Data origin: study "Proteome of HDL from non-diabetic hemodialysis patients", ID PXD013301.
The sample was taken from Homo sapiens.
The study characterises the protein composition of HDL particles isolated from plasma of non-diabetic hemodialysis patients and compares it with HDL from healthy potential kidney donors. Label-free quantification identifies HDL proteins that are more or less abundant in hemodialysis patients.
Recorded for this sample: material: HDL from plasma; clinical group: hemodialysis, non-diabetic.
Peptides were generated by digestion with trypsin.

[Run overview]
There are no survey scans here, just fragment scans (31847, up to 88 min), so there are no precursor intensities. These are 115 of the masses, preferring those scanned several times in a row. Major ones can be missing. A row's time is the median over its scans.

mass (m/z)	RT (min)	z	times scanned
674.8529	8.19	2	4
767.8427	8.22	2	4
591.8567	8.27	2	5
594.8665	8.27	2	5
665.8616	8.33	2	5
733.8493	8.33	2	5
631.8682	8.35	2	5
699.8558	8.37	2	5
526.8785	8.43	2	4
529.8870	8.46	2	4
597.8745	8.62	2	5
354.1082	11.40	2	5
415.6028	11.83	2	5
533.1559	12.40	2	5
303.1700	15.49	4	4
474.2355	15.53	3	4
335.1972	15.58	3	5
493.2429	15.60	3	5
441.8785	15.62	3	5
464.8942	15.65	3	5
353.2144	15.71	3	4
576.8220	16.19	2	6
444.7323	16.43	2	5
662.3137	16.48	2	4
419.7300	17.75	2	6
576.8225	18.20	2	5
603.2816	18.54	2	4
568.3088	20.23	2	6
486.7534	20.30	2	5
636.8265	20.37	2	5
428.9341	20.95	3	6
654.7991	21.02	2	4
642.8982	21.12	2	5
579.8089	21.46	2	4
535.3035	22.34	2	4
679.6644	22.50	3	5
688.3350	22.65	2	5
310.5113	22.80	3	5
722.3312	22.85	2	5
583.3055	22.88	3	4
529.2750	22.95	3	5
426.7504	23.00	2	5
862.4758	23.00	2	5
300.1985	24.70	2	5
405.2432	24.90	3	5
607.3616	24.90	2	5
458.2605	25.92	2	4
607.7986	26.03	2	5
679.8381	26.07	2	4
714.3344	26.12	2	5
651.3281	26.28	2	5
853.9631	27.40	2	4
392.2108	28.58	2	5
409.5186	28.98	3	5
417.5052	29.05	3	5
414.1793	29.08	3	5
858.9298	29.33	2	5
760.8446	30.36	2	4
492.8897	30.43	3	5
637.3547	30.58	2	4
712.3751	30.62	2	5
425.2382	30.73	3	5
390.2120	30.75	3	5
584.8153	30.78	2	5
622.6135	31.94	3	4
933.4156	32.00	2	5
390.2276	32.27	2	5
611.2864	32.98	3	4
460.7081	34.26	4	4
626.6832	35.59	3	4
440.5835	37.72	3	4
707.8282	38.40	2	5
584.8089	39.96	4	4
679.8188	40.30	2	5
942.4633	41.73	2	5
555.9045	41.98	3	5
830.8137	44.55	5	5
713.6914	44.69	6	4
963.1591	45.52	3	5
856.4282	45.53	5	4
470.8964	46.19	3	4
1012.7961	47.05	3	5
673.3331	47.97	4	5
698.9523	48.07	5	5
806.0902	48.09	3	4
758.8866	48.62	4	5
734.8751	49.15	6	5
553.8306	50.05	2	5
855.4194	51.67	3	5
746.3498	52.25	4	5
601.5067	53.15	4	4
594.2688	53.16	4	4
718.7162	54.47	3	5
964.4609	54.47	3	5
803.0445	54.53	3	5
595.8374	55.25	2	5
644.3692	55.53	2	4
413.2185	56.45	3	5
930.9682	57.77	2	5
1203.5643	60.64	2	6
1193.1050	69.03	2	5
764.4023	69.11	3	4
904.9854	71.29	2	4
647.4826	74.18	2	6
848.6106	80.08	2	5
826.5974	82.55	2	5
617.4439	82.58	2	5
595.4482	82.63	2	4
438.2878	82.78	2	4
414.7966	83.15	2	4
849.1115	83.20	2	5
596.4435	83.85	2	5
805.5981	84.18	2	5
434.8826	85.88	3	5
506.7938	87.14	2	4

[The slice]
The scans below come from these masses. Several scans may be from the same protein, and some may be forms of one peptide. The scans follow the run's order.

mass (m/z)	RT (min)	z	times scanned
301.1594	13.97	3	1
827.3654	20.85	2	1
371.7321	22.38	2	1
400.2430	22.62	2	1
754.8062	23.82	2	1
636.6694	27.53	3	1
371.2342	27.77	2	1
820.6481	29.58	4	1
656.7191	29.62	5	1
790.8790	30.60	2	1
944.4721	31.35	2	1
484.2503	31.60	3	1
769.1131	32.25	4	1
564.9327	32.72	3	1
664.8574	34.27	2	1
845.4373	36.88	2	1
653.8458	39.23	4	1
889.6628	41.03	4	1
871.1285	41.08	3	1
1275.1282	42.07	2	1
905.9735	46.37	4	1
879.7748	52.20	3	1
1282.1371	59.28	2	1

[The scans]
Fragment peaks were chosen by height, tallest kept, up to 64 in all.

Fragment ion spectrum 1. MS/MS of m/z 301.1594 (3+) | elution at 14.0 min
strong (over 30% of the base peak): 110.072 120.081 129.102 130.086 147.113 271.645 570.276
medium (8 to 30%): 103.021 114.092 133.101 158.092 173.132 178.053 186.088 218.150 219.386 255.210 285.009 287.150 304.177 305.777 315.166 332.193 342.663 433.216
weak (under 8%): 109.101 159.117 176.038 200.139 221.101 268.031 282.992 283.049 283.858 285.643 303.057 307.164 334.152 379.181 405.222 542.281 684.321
Proposed peptide: FREHNAK (near certain)
Peaks accounted for:
120.08,immonium F
129.10,y1-H2O
147.11,y1
110.07,immonium H
130.09,y1-NH3
570.28,b4
218.15,y2
287.15,b2-NH3
332.19,y3
342.66,b5^2
158.09,internal NA-CO
433.22,b3
315.17,y3-NH3
304.18,b2
186.09,internal NA
405.22,a3
542.28,a4
684.32,b5
334.15,b5-NH3^2
285.64,b4^2
200.14,y2-H2O

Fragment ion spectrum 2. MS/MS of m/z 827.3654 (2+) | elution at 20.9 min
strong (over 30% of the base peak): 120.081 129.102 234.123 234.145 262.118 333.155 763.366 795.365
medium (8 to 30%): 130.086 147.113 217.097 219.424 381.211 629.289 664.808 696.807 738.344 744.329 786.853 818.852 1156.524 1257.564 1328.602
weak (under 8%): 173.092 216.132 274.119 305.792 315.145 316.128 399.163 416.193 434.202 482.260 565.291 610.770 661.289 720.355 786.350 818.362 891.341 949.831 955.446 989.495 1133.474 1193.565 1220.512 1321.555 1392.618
Proposed peptide: NFATSNKM(+15.99)DM(+15.99)TFSK (near certain)
Peaks accounted for:
795.37,precursor-CH4SO^2
262.12,b2
234.12,a2
333.16,b3
234.15,y2
763.37,b7
129.10,y1-H2O
120.08,immonium F
147.11,y1
629.29,y5
818.85,precursor-NH3^2
664.81,y12-CH4SO^2
381.21,y3
1156.52,y10-CH4SO
1328.60,y12-CH4SO
130.09,y1-NH3
696.81,y12^2
744.33,y6
661.29,y11^2
818.36,precursor-H2O^2
216.13,y2-H2O
316.13,b3-NH3
1392.62,y12
1220.51,y10
173.09,internal AT
1321.56,y11
955.45,y8-CH4SO
315.15,b3-H2O
1133.47,y9
891.34,y7
416.19,b4-H2O
482.26,y4
434.20,b4
610.77,y10^2

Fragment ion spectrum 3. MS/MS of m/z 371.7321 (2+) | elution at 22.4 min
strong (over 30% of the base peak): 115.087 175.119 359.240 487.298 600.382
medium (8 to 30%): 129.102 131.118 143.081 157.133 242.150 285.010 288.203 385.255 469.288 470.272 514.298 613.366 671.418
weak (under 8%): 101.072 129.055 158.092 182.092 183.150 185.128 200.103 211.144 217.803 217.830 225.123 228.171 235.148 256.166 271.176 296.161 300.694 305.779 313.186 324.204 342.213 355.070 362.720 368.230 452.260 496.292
Proposed peptide: AAIQALR (near certain)
Peaks accounted for:
487.30,y4
359.24,y3
600.38,y5
115.09,a2
175.12,y1
143.08,b2
470.27,y4-NH3
157.13,internal AI-CO
242.15,internal IQ
288.20,y2
671.42,y6
469.29,y4-H2O
185.13,internal AI
300.69,y5^2
313.19,internal AIQ
158.09,y1-NH3
271.18,y2-NH3
101.07,immonium Q
256.17,b3
342.21,y3-NH3
228.17,a3
200.10,internal QA

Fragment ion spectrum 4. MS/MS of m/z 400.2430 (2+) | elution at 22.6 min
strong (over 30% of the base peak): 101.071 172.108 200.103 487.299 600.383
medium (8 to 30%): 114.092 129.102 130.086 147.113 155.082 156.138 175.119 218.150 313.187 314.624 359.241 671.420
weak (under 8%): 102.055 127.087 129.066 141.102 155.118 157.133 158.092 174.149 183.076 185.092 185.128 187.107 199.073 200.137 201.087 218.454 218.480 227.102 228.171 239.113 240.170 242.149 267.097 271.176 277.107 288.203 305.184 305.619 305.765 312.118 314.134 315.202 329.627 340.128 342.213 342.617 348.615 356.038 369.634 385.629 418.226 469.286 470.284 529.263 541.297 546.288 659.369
Relative to scan 3, the neutral mass is about 57.02 Da heavier. Shared peaks include scan 3's y1, y2, y3, y4, y5 and y6. Moved by the same mass: scan 3's b2 to 200.10, b3 to 313.19.
Proposed peptide: (+57.02)-AAIQALR (very likely)
Peaks accounted for:
172.11,a2
600.38,y5
101.07,a1
200.10,b2
487.30,y4
671.42,y6
175.12,y1
359.24,y3
313.19,b3
288.20,y2
242.15,internal IQ
469.29,y4-H2O
157.13,internal AI-CO
271.18,y2-NH3
129.07,b1
342.21,y3-NH3
185.13,internal AI
158.09,y1-NH3

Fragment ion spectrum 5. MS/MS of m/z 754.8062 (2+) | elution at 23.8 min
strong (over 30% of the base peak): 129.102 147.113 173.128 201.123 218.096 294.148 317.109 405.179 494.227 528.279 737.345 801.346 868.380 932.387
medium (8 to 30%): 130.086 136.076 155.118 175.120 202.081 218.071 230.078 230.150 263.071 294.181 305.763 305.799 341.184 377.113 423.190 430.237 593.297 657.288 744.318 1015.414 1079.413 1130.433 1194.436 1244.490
Proposed peptide: LSNDM(+15.99)MGSYAEM(+15.99)K (near certain)
Peaks accounted for:
801.35,y7
294.15,y2
129.10,y1-H2O
737.35,y7-CH4SO
147.11,y1
932.39,y8
173.13,a2
494.23,y4
405.18,y3-H2O
317.11,internal SND
868.38,y8-CH4SO
201.12,b2
377.11,internal NDM(+15.99)
130.09,y1-NH3
1015.41,y9-CH4SO
1194.44,y10
423.19,y3
202.08,internal SN
1079.41,y9
744.32,y6
657.29,y5
136.08,immonium Y
230.08,internal ND
1244.49,y11-CH4SO
230.15,y2-CH4SO
593.30,y5-CH4SO
263.07,internal DM(+15.99)

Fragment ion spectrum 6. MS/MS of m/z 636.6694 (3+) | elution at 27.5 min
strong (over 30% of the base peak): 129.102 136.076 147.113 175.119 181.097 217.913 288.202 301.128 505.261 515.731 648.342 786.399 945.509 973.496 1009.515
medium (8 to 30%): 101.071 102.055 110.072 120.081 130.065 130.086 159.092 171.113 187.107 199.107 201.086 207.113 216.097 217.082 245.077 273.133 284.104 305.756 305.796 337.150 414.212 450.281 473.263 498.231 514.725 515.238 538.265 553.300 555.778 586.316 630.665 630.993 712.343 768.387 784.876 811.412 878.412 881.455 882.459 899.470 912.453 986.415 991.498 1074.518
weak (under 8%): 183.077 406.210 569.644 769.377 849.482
Proposed peptide: EALKESQLPTVM(+15.99)DFRK (near certain)
Peaks accounted for:
129.10,y1-H2O
1009.52,y8
505.26,y8^2
786.40,b7
945.51,y8-CH4SO
147.11,y1
648.34,y5-CH4SO
450.28,y3
712.34,y5
101.07,immonium Q
899.47,b8
201.09,b2
768.39,b7-H2O
912.45,y7
130.09,y1-NH3
102.06,a1
630.99,precursor-NH3^3
811.41,y6
120.08,immonium F
473.26,y8-CH4SO^2
991.50,y8-H2O
882.46,b8-NH3
553.30,b5-H2O
881.46,b15^2
630.67,precursor-H2O^3
769.38,b7-NH3
183.08,b2-H2O
406.21,y6^2

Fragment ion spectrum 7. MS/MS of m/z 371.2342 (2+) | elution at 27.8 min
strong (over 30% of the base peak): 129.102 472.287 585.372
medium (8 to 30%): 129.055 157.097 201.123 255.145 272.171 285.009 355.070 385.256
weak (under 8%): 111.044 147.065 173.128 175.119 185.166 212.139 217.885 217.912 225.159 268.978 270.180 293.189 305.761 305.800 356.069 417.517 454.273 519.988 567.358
Proposed peptide: GVISIPR (near certain)
Peaks accounted for:
472.29,y4
129.10,a2
585.37,y5
157.10,b2
255.15,y2-NH3
272.17,y2
385.26,y3
201.12,internal IS
175.12,y1
173.13,internal IS-CO
293.19,y5^2
270.18,b3
454.27,y4-H2O

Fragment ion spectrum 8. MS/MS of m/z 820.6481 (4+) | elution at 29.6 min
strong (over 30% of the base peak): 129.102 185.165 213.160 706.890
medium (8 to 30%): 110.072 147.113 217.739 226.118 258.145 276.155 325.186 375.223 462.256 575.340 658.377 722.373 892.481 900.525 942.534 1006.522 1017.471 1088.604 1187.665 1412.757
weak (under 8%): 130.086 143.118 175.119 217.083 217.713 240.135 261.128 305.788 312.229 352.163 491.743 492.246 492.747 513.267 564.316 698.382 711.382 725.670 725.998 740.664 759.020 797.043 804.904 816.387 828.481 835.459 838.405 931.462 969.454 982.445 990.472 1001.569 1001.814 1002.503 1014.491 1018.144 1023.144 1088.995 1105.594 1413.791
Proposed peptide: VLVDHFGYTKDDKHEQDM(+15.99)VNGIM(+15.99)LSVEK (near certain)
Peaks accounted for:
185.17,a2
213.16,b2
129.10,y1-H2O
722.37,y6
1006.52,y9
892.48,y8
147.11,y1
462.26,y4
575.34,y5
658.38,y6-CH4SO
276.16,y2
258.15,y2-H2O
375.22,y3
110.07,immonium H
726.00,b18^3 isotope
828.48,y8-CH4SO
130.09,y1-NH3
1023.14,y26^3
352.16,internal VDH
1105.59,y10
711.38,b6
835.46,y7
725.67,b18^3
931.46,b8
564.32,b5
312.23,b3
816.39,precursor-NH3^4
261.13,internal IM(+15.99)

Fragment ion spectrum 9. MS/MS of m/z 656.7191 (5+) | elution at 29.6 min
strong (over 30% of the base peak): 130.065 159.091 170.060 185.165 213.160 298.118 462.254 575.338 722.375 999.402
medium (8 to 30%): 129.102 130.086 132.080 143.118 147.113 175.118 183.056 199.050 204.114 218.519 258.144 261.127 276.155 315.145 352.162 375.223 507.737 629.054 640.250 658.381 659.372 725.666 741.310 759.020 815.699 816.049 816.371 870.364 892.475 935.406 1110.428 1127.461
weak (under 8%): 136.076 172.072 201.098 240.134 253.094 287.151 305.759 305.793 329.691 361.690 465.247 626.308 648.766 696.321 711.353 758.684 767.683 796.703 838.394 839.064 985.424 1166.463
The same neutral mass as scan 8, at another charge and at about the same time. Shared peaks include that scan's b18^3, y1, y2, y3, y4, y5, y6 and y8.
Proposed peptide: VLVDHFGYTKDDKHEQDM(+15.99)VNGIM(+15.99)LSVEK (very likely)
Peaks accounted for:
722.38,y6
185.17,a2
213.16,b2
575.34,y5
462.25,y4
352.16,internal VDH
129.10,y1-H2O
147.11,y1
276.16,y2
725.67,b18^3
130.09,y1-NH3
815.70,b21^3
892.48,y8
258.14,y2-H2O
375.22,y3
759.02,b19^3 isotope
758.68,b19^3
329.69,y6-CH4SO^2
465.25,internal LVDH
361.69,y6^2
796.70,b20^3
136.08,immonium Y

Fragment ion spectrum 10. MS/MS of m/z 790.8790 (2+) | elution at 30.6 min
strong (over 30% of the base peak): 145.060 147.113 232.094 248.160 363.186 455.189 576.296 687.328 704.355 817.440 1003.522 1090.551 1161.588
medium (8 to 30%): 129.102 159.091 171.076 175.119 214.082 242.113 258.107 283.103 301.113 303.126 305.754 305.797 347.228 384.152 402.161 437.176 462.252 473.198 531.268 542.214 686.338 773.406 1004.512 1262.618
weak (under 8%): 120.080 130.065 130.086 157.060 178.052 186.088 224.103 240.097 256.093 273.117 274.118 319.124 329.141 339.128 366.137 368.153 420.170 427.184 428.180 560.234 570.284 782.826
Proposed peptide: SGSSTASWIQNVDTK (near certain)
Peaks accounted for:
1090.55,y9
817.44,y7
704.36,y6
248.16,y2
1003.52,y8
363.19,y3
576.30,y5
1161.59,y10
232.09,b3
145.06,b2
687.33,y6-NH3
147.11,y1
462.25,y4
129.10,y1-H2O
301.11,b4-H2O
214.08,b3-H2O
402.16,b5-H2O
473.20,b6-H2O
159.09,immonium W
686.34,y6-H2O
274.12,internal SW
130.09,y1-NH3
319.12,b4
560.23,b7-H2O
420.17,b5

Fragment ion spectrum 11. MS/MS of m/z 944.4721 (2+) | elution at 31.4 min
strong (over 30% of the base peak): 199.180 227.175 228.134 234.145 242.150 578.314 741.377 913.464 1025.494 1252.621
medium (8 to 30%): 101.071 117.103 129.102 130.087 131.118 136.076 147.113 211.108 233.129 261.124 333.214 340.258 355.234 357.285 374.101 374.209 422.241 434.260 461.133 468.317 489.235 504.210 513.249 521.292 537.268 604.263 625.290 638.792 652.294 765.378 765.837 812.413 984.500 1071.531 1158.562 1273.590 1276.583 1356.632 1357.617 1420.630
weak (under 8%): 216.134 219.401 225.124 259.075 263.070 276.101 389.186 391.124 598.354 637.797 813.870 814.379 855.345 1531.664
Proposed peptide: LLLQM(+15.99)DSSATAYGSTVSK (near certain)
Peaks accounted for:
227.18,b2
199.18,a2
578.31,y6
242.15,internal LQ
234.15,y2
913.46,y9
741.38,y7
1273.59,y13
812.41,y8
1420.63,y14
1158.56,y12
984.50,y10
1071.53,y11
147.11,y1
340.26,b3
765.84,y15-H2O^2
434.26,y4
129.10,y1-H2O
333.21,y3
1356.63,y14-CH4SO
101.07,immonium Q
521.29,y5
504.21,internal LQM(+15.99)D
130.09,y1-NH3
355.23,internal LLQ
136.08,immonium Y
468.32,b4
389.19,internal LQM(+15.99)
276.10,internal QM(+15.99)
1531.66,y15-NH3
216.13,y2-H2O
263.07,internal M(+15.99)D

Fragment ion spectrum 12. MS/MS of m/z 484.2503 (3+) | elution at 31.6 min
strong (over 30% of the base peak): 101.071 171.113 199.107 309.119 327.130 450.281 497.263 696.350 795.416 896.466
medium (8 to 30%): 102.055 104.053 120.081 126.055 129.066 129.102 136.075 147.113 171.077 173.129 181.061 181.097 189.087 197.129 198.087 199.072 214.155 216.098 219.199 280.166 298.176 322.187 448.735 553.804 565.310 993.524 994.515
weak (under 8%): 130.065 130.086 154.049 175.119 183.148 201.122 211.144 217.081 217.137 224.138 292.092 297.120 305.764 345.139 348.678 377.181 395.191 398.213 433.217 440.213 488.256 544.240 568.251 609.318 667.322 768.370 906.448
Proposed peptide: ESQLPTVMDFRK (near certain)
Peaks accounted for:
497.26,y8^2
327.13,b3-H2O
450.28,y3
696.35,y5
101.07,immonium Q
171.11,internal PT-CO
199.11,internal PT
896.47,y7
795.42,y6
181.10,internal PT-H2O
565.31,y4
199.07,b2-H2O
216.10,internal SQ
102.06,a1
993.52,y8
129.10,y1-H2O
198.09,internal SQ-H2O
120.08,immonium F
280.17,internal PTV-H2O
173.13,internal TV-CO
298.18,internal PTV
104.05,immonium M
553.80,y9^2
189.09,a2
448.74,y7^2
147.11,y1
211.14,internal LP
544.24,internal PTVMD
488.26,y8-H2O^2
348.68,y5^2
398.21,y6^2
201.12,internal TV
130.09,y1-NH3
440.21,b4-H2O
183.15,internal LP-CO
609.32,y10-NH3^2
345.14,b3
217.08,b2

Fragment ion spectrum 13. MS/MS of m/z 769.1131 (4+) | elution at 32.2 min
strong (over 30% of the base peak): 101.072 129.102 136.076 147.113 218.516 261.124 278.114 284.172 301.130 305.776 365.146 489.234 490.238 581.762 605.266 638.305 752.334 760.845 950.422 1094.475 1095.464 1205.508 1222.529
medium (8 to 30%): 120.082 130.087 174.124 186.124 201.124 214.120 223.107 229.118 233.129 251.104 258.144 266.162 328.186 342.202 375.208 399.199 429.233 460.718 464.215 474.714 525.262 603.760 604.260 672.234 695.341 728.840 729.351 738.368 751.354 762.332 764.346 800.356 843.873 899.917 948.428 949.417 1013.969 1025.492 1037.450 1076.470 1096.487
Proposed peptide: YHM(+15.99)KADSVVDLLSYNVQGSGETTYDHK (near certain)
Peaks accounted for:
136.08,immonium Y
1094.48,y10
129.10,y1-H2O
301.13,b2
284.17,y2
638.31,b11^2
581.76,b10^2
950.42,y8
365.15,internal SYN
1222.53,y11
147.11,y1
278.11,internal YN
1205.51,y11-NH3
101.07,immonium Q
464.22,internal SYNV
729.35,b13-H2O^2
229.12,internal DL
948.43,b8
328.19,internal VDL
1037.45,y9
186.12,internal NV-CO
399.20,y3
201.12,internal LS
899.92,y16^2
738.37,b13^2
764.35,y6
1076.47,y10-H2O
762.33,b6
223.11,internal SY-CO
251.10,internal SY
1013.97,y18^2
474.71,b8^2
429.23,internal DLLS
130.09,y1-NH3
266.16,y2-H2O
342.20,internal DLL
214.12,internal NV

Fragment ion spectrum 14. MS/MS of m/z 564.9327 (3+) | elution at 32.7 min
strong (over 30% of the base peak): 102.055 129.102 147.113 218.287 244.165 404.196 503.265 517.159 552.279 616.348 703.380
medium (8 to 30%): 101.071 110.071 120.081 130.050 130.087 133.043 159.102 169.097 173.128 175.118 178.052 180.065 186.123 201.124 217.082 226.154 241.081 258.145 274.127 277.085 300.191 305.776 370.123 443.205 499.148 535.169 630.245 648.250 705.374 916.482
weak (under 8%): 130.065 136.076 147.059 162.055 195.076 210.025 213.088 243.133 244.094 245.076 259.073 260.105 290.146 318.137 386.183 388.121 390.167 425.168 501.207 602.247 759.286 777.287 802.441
Proposed peptide: EEEM(+15.99)LENVSLVC(+57.02)PK (near certain)
Peaks accounted for:
703.38,y6
244.17,y2
517.16,b4-H2O
503.27,y4
129.10,y1-H2O
404.20,y3
102.06,a1
616.35,y5
147.11,y1
173.13,internal SL-CO
130.09,y1-NH3
277.09,internal EM(+15.99)
201.12,internal SL
630.25,b5-H2O
370.12,b3-H2O
241.08,b2-H2O
133.04,immonium C(cam)
648.25,b5
535.17,b4
226.15,y2-H2O
300.19,internal VSL
759.29,b6-H2O
390.17,internal EM(+15.99)L
244.09,internal EN
802.44,y7
243.13,internal LE
386.18,y3-H2O
259.07,internal EM(+15.99)-H2O
260.11,internal VC(+57.02)

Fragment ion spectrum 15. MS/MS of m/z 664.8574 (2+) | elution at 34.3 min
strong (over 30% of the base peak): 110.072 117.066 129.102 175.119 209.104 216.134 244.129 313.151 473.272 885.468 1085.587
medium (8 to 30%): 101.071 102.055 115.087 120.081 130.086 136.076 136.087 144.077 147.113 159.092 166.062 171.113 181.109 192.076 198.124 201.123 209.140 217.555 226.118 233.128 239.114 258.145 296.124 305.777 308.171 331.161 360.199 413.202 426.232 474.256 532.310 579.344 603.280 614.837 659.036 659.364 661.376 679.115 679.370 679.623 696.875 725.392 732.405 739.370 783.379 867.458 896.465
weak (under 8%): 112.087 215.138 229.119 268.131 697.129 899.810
Proposed peptide: (+57.02)-SVSLPSLDPASAK (long shot)
Peaks accounted for:
216.13,a2
885.47,y9
313.15,b3-H2O
473.27,y5
129.10,y1-H2O
244.13,b2
1085.59,y11
117.07,a1
331.16,b3
147.11,y1
413.20,internal PSLD
426.23,b4-H2O
226.12,b2-H2O
201.12,y2-NH3
867.46,y9-H2O
130.09,y1-NH3
229.12,internal LD

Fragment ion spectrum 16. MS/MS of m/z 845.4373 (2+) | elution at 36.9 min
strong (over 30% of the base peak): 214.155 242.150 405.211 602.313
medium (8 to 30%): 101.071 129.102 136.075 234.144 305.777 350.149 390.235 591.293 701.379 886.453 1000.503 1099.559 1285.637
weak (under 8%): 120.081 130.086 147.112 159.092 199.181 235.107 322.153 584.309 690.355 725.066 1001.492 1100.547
Proposed peptide: (+57.02)-ALYWVNGQVPDGVSK (likely)
Peaks accounted for:
214.16,a2
242.15,b2
602.31,y6
405.21,b3
1000.50,y10
350.15,internal YW
129.10,y1-H2O
136.08,immonium Y
591.29,b4
234.14,y2
101.07,a1
1099.56,y11
701.38,y7
390.24,y4
886.45,y9
1285.64,y12
147.11,y1
159.09,immonium W
690.36,b5
584.31,y6-H2O
130.09,y1-NH3
322.15,internal YW-CO

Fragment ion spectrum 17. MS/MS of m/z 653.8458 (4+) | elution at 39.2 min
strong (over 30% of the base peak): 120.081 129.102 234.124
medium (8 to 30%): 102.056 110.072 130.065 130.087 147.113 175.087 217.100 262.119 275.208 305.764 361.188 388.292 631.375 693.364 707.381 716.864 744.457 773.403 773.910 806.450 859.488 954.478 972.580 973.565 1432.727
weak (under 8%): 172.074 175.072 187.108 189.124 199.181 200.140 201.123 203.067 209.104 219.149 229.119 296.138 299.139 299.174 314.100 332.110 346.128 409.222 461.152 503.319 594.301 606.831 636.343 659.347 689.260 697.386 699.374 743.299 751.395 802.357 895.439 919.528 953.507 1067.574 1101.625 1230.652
Proposed peptide: NFVASHIANILN(+0.98)SEELDIQDLKK (near certain)
Peaks accounted for:
234.12,a2
120.08,immonium F
129.10,y1-H2O
262.12,b2
859.49,y7
716.86,y12^2
147.11,y1
972.58,y8
1432.73,y12
361.19,b3
773.91,y13^2 isotope
744.46,y6
102.06,immonium E
631.38,y5
275.21,y2
110.07,immonium H
954.48,b9
388.29,y3
130.09,y1-NH3
773.40,y13^2
659.35,y11^2
314.10,internal N(+0.98)SE-H2O
299.17,internal IAN
503.32,y4
461.15,internal N(+0.98)SEE
229.12,internal LN(+0.98)
1230.65,y10
1067.57,b10
1101.63,y9
203.07,internal N(+0.98)S
409.22,internal ASHI
751.40,y20^3
201.12,internal LN(+0.98)-CO
296.14,internal ASH
606.83,y10-H2O^2
332.11,internal N(+0.98)SE
175.07,internal N(+0.98)S-CO

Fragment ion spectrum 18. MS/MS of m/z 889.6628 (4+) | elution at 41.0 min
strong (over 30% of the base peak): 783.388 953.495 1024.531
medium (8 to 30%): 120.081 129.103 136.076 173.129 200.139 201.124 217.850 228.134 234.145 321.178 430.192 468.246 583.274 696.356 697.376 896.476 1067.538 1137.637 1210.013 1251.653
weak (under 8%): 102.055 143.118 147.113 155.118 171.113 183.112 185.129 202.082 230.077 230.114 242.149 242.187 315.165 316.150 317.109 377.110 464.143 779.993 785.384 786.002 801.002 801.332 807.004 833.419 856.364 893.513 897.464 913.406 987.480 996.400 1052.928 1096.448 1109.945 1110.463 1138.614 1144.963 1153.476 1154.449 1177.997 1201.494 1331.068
Proposed peptide: LSNDMM(+15.99)GSYAEM(+15.99)KFDHTNSLNIAGLSLDFSSK (long shot) or LSNDM(+15.99)MGSYAEM(+15.99)KFDHTNSLNIAGLSLDFSSK (long shot) or LSNDM(+15.99)M(+15.99)GSYAEMKFDHTNSLNIAGLSLDFSSK (long shot)
The site of the modification is ambiguous.
Peaks accounted for under the best match:
953.50,y9
783.39,y7
1024.53,y10
201.12,b2
468.25,y4
173.13,a2
696.36,y6
583.27,y5
129.10,y1-H2O
1210.01,b21^2
321.18,y3
896.48,y8
200.14,internal LN-CO
1251.65,y12
136.08,immonium Y
228.13,internal LN
120.08,immonium F
234.15,y2
430.19,b4
807.00,b21^3
143.12,internal GL-CO
1201.49,b21-NH3^2
147.11,y1
102.06,immonium E
317.11,internal SND
171.11,internal GL
315.17,b3
202.08,internal SN
230.08,internal ND
1052.93,b18^2
242.15,internal IAG
316.15,internal SLD
185.13,internal IA
1096.45,b19^2
183.11,b2-H2O

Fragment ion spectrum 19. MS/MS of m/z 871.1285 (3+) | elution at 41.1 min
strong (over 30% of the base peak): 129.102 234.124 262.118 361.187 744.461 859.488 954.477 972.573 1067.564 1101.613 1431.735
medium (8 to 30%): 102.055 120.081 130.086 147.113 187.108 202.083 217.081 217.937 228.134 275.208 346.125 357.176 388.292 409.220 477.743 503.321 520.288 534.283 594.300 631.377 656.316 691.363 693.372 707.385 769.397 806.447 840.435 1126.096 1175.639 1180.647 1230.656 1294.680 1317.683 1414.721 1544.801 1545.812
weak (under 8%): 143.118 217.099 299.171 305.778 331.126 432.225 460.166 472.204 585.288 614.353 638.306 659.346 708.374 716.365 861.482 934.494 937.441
Relative to scan 17, the neutral mass is about 0.99 Da lighter. Recurring here: that scan's y4, y5, y6, y7, y8, y9, y10 and y11^2. Moved by the same mass, divided by the ion's charge: scan 17's y12 to 1431.74, y12^2 to 716.37.
Proposed peptide: NFVASHIANILNSEELDIQDLKK (near certain)
Peaks accounted for:
234.12,a2
1067.56,b10
954.48,b9
262.12,b2
361.19,b3
859.49,y7
1431.74,y12
1101.61,y9
972.57,y8
129.10,y1-H2O
744.46,y6
1317.68,y11
1180.65,b11
147.11,y1
840.44,b8
769.40,b7
275.21,y2
388.29,y3
120.08,immonium F
477.74,b9^2
631.38,y5
1230.66,y10
503.32,y4
534.28,b10^2
228.13,internal NI
202.08,internal NS
130.09,y1-NH3
1175.64,y21^2
1126.10,y20^2
346.13,internal SEE
357.18,internal DIQ
656.32,b6
102.06,immonium E
409.22,internal ASHI
1545.81,y13 isotope
1294.68,b12
1544.80,y13
691.36,b13^2
217.08,internal SE
659.35,y11^2
638.31,b6-H2O
716.37,y12^2
331.13,internal NSE
472.20,internal DIQD
460.17,internal NSEE
299.17,internal IAN
432.23,b4
614.35,y5-NH3

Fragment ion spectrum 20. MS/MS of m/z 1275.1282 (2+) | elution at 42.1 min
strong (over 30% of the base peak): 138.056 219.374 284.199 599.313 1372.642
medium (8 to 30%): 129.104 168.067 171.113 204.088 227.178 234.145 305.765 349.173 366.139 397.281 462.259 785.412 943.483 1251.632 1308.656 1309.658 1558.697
Proposed peptide: GLLIFDASSSWGPQM(+15.99)SASVHLDSK (very likely)
Peaks accounted for:
284.20,b3
599.31,y5
1372.64,y13
943.48,y9
171.11,b2
234.15,y2
397.28,b4
1251.63,y12-CH4SO
1309.66,y13-CH4SO isotope
349.17,y3
1308.66,y13-CH4SO
785.41,y7
227.18,internal LL
462.26,y4
129.10,y1-H2O

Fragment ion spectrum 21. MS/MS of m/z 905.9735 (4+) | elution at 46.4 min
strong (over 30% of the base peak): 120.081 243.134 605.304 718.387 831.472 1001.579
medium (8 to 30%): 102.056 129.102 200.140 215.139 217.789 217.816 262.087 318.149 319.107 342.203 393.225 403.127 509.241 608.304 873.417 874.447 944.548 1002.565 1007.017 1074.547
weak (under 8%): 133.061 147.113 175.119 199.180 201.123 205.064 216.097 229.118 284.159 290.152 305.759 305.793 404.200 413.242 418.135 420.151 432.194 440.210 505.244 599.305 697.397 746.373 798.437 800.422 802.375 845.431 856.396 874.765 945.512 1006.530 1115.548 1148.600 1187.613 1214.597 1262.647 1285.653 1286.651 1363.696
Proposed peptide: LEVANM(+15.99)QAELVAKPSVSVEFVTNM(+15.99)GIIIPDFAR (near certain)
Peaks accounted for:
831.47,y7
605.30,y5
243.13,b2
718.39,y6
1001.58,y9
120.08,immonium F
393.23,y3
342.20,b3
215.14,a2
262.09,internal NM(+15.99)
873.42,b8
200.14,internal AK
318.15,internal M(+15.99)GI
319.11,internal NM(+15.99)G
102.06,immonium E
944.55,y8
205.06,internal M(+15.99)G
175.12,y1
413.24,b4
1262.65,y11
1286.65,b12 isotope
802.38,b7
1285.65,b12
856.40,b8-NH3
1214.60,b11
1148.60,y10
1115.55,b10
1363.70,y12
201.12,internal VT
284.16,internal PSV
432.19,internal VANM(+15.99)
1006.53,b19^2
229.12,internal EV
599.31,internal PSVSVE
216.10,internal TN

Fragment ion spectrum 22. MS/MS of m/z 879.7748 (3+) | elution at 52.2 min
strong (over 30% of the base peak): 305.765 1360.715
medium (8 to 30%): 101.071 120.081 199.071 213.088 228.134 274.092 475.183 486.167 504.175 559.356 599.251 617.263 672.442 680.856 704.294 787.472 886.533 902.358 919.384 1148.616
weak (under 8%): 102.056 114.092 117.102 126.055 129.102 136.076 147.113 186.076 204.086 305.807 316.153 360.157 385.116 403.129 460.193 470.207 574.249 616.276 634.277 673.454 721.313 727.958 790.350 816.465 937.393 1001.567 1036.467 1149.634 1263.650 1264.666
Proposed peptide: (+57.02)-QSM(+15.99)TLSSEVQIPDFDVDLGTILR (likely)
Peaks accounted for:
1360.72,y12
672.44,y6
213.09,internal PD
704.29,b6-NH3
787.47,y7
228.13,internal VQ
680.86,y12^2
886.53,y8
1148.62,y10
475.18,internal PDFD
617.26,b5-NH3
504.18,b4-NH3
101.07,immonium Q
919.38,b8-H2O
559.36,y5
120.08,immonium F
1001.57,y9
937.39,b8
102.06,immonium E
1036.47,b9
721.31,b6
574.25,internal PDFDV
360.16,internal PDF
790.35,b7-H2O
403.13,b3-NH3
616.28,b5-H2O
634.28,b5
1263.65,y11
316.15,internal SEV

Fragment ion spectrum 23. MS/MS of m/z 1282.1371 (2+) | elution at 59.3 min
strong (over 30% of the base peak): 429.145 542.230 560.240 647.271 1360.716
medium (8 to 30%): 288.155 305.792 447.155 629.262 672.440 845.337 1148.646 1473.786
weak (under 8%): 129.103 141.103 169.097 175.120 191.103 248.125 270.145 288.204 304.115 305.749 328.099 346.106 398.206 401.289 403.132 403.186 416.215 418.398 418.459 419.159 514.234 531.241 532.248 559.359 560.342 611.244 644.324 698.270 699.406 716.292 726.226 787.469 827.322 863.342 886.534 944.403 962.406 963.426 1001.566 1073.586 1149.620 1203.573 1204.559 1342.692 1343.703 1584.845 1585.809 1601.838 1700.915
Proposed peptide: (-17.03)-QSM(+15.99)TLSSEVQIPDFDVDLGTILR (near certain)
Peaks accounted for:
1360.72,y12
560.24,b5
647.27,b6
542.23,b5-H2O
429.15,b4-H2O
447.16,b4
845.34,b8-H2O
629.26,b6-H2O
672.44,y6
1473.79,y13
288.16,internal LSS
1148.65,y10
346.11,b3
886.53,y8
1203.57,b11
532.25,a5
962.41,b9
559.36,y5
1601.84,y14
787.47,y7
175.12,y1
1700.92,y15
1001.57,y9
288.20,y2
419.16,a4
328.10,b3-H2O
403.19,internal SSEV
716.29,b7-H2O
1584.85,y14-NH3
270.15,internal LSS-H2O
944.40,b9-H2O
863.34,b8
1343.70,y12-NH3
401.29,y3
304.12,internal SSE
1342.69,y12-H2O

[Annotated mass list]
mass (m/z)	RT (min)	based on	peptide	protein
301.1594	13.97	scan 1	FREHNAK	APOB
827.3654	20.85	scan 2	NFATSNKM(+15.99)DM(+15.99)TFSK	APOB
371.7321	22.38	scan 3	AAIQALR	APOB (or a close relative)
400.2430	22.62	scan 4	(+57.02)-AAIQALR	APOB (or a close relative)
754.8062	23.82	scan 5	LSNDM(+15.99)MGSYAEM(+15.99)K	APOB
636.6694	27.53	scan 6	EALKESQLPTVM(+15.99)DFRK	APOB
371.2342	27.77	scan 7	GVISIPR	APOB
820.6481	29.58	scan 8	VLVDHFGYTKDDKHEQDM(+15.99)VNGIM(+15.99)LSVEK	APOB
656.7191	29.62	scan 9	VLVDHFGYTKDDKHEQDM(+15.99)VNGIM(+15.99)LSVEK	APOB
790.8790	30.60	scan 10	SGSSTASWIQNVDTK	APOB
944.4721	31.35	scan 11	LLLQM(+15.99)DSSATAYGSTVSK	APOB
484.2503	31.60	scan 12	ESQLPTVMDFRK	APOB
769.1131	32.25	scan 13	YHM(+15.99)KADSVVDLLSYNVQGSGETTYDHK	APOB
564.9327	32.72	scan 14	EEEM(+15.99)LENVSLVC(+57.02)PK	APOB
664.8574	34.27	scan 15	(+57.02)-SVSLPSLDPASAK (only a guess)	APOB, if the peptide is right
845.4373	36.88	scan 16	(+57.02)-ALYWVNGQVPDGVSK (uncertain)	APOB, if the peptide is right
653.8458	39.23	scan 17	NFVASHIANILN(+0.98)SEELDIQDLKK	APOB
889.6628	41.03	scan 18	LSNDMM(+15.99)GSYAEM(+15.99)KFDHTNSLNIAGLSLDFSSK (site uncertain)	APOB
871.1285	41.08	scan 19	NFVASHIANILNSEELDIQDLKK	APOB
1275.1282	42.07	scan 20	GLLIFDASSSWGPQM(+15.99)SASVHLDSK	APOB
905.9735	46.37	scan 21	LEVANM(+15.99)QAELVAKPSVSVEFVTNM(+15.99)GIIIPDFAR	APOB
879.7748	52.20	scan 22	(+57.02)-QSM(+15.99)TLSSEVQIPDFDVDLGTILR (uncertain)	APOB, if the peptide is right
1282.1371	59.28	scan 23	(-17.03)-QSM(+15.99)TLSSEVQIPDFDVDLGTILR	APOB

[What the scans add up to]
- Scans 1, 2, 3, 4, 5, 6, 7, 8, 9, 10, 11, 12, 13, 14, 17, 18, 19, 20, 21 and 23: 17 peptides of Apolipoprotein B-100 (APOB, P04114). These scans cover residues 28-41, 526-532, 591-613, 617-632, 733-760, 864-896, 1056-1078, 1122-1128, 1146-1163, 1389-1415, 1451-1474, 1580-1593, 1690-1696, 1738-1769 and 2241-2255 of its 4563 residues. 1 of the peptides could also come from a close relative. Scans 15, 16 and 22 may belong here too.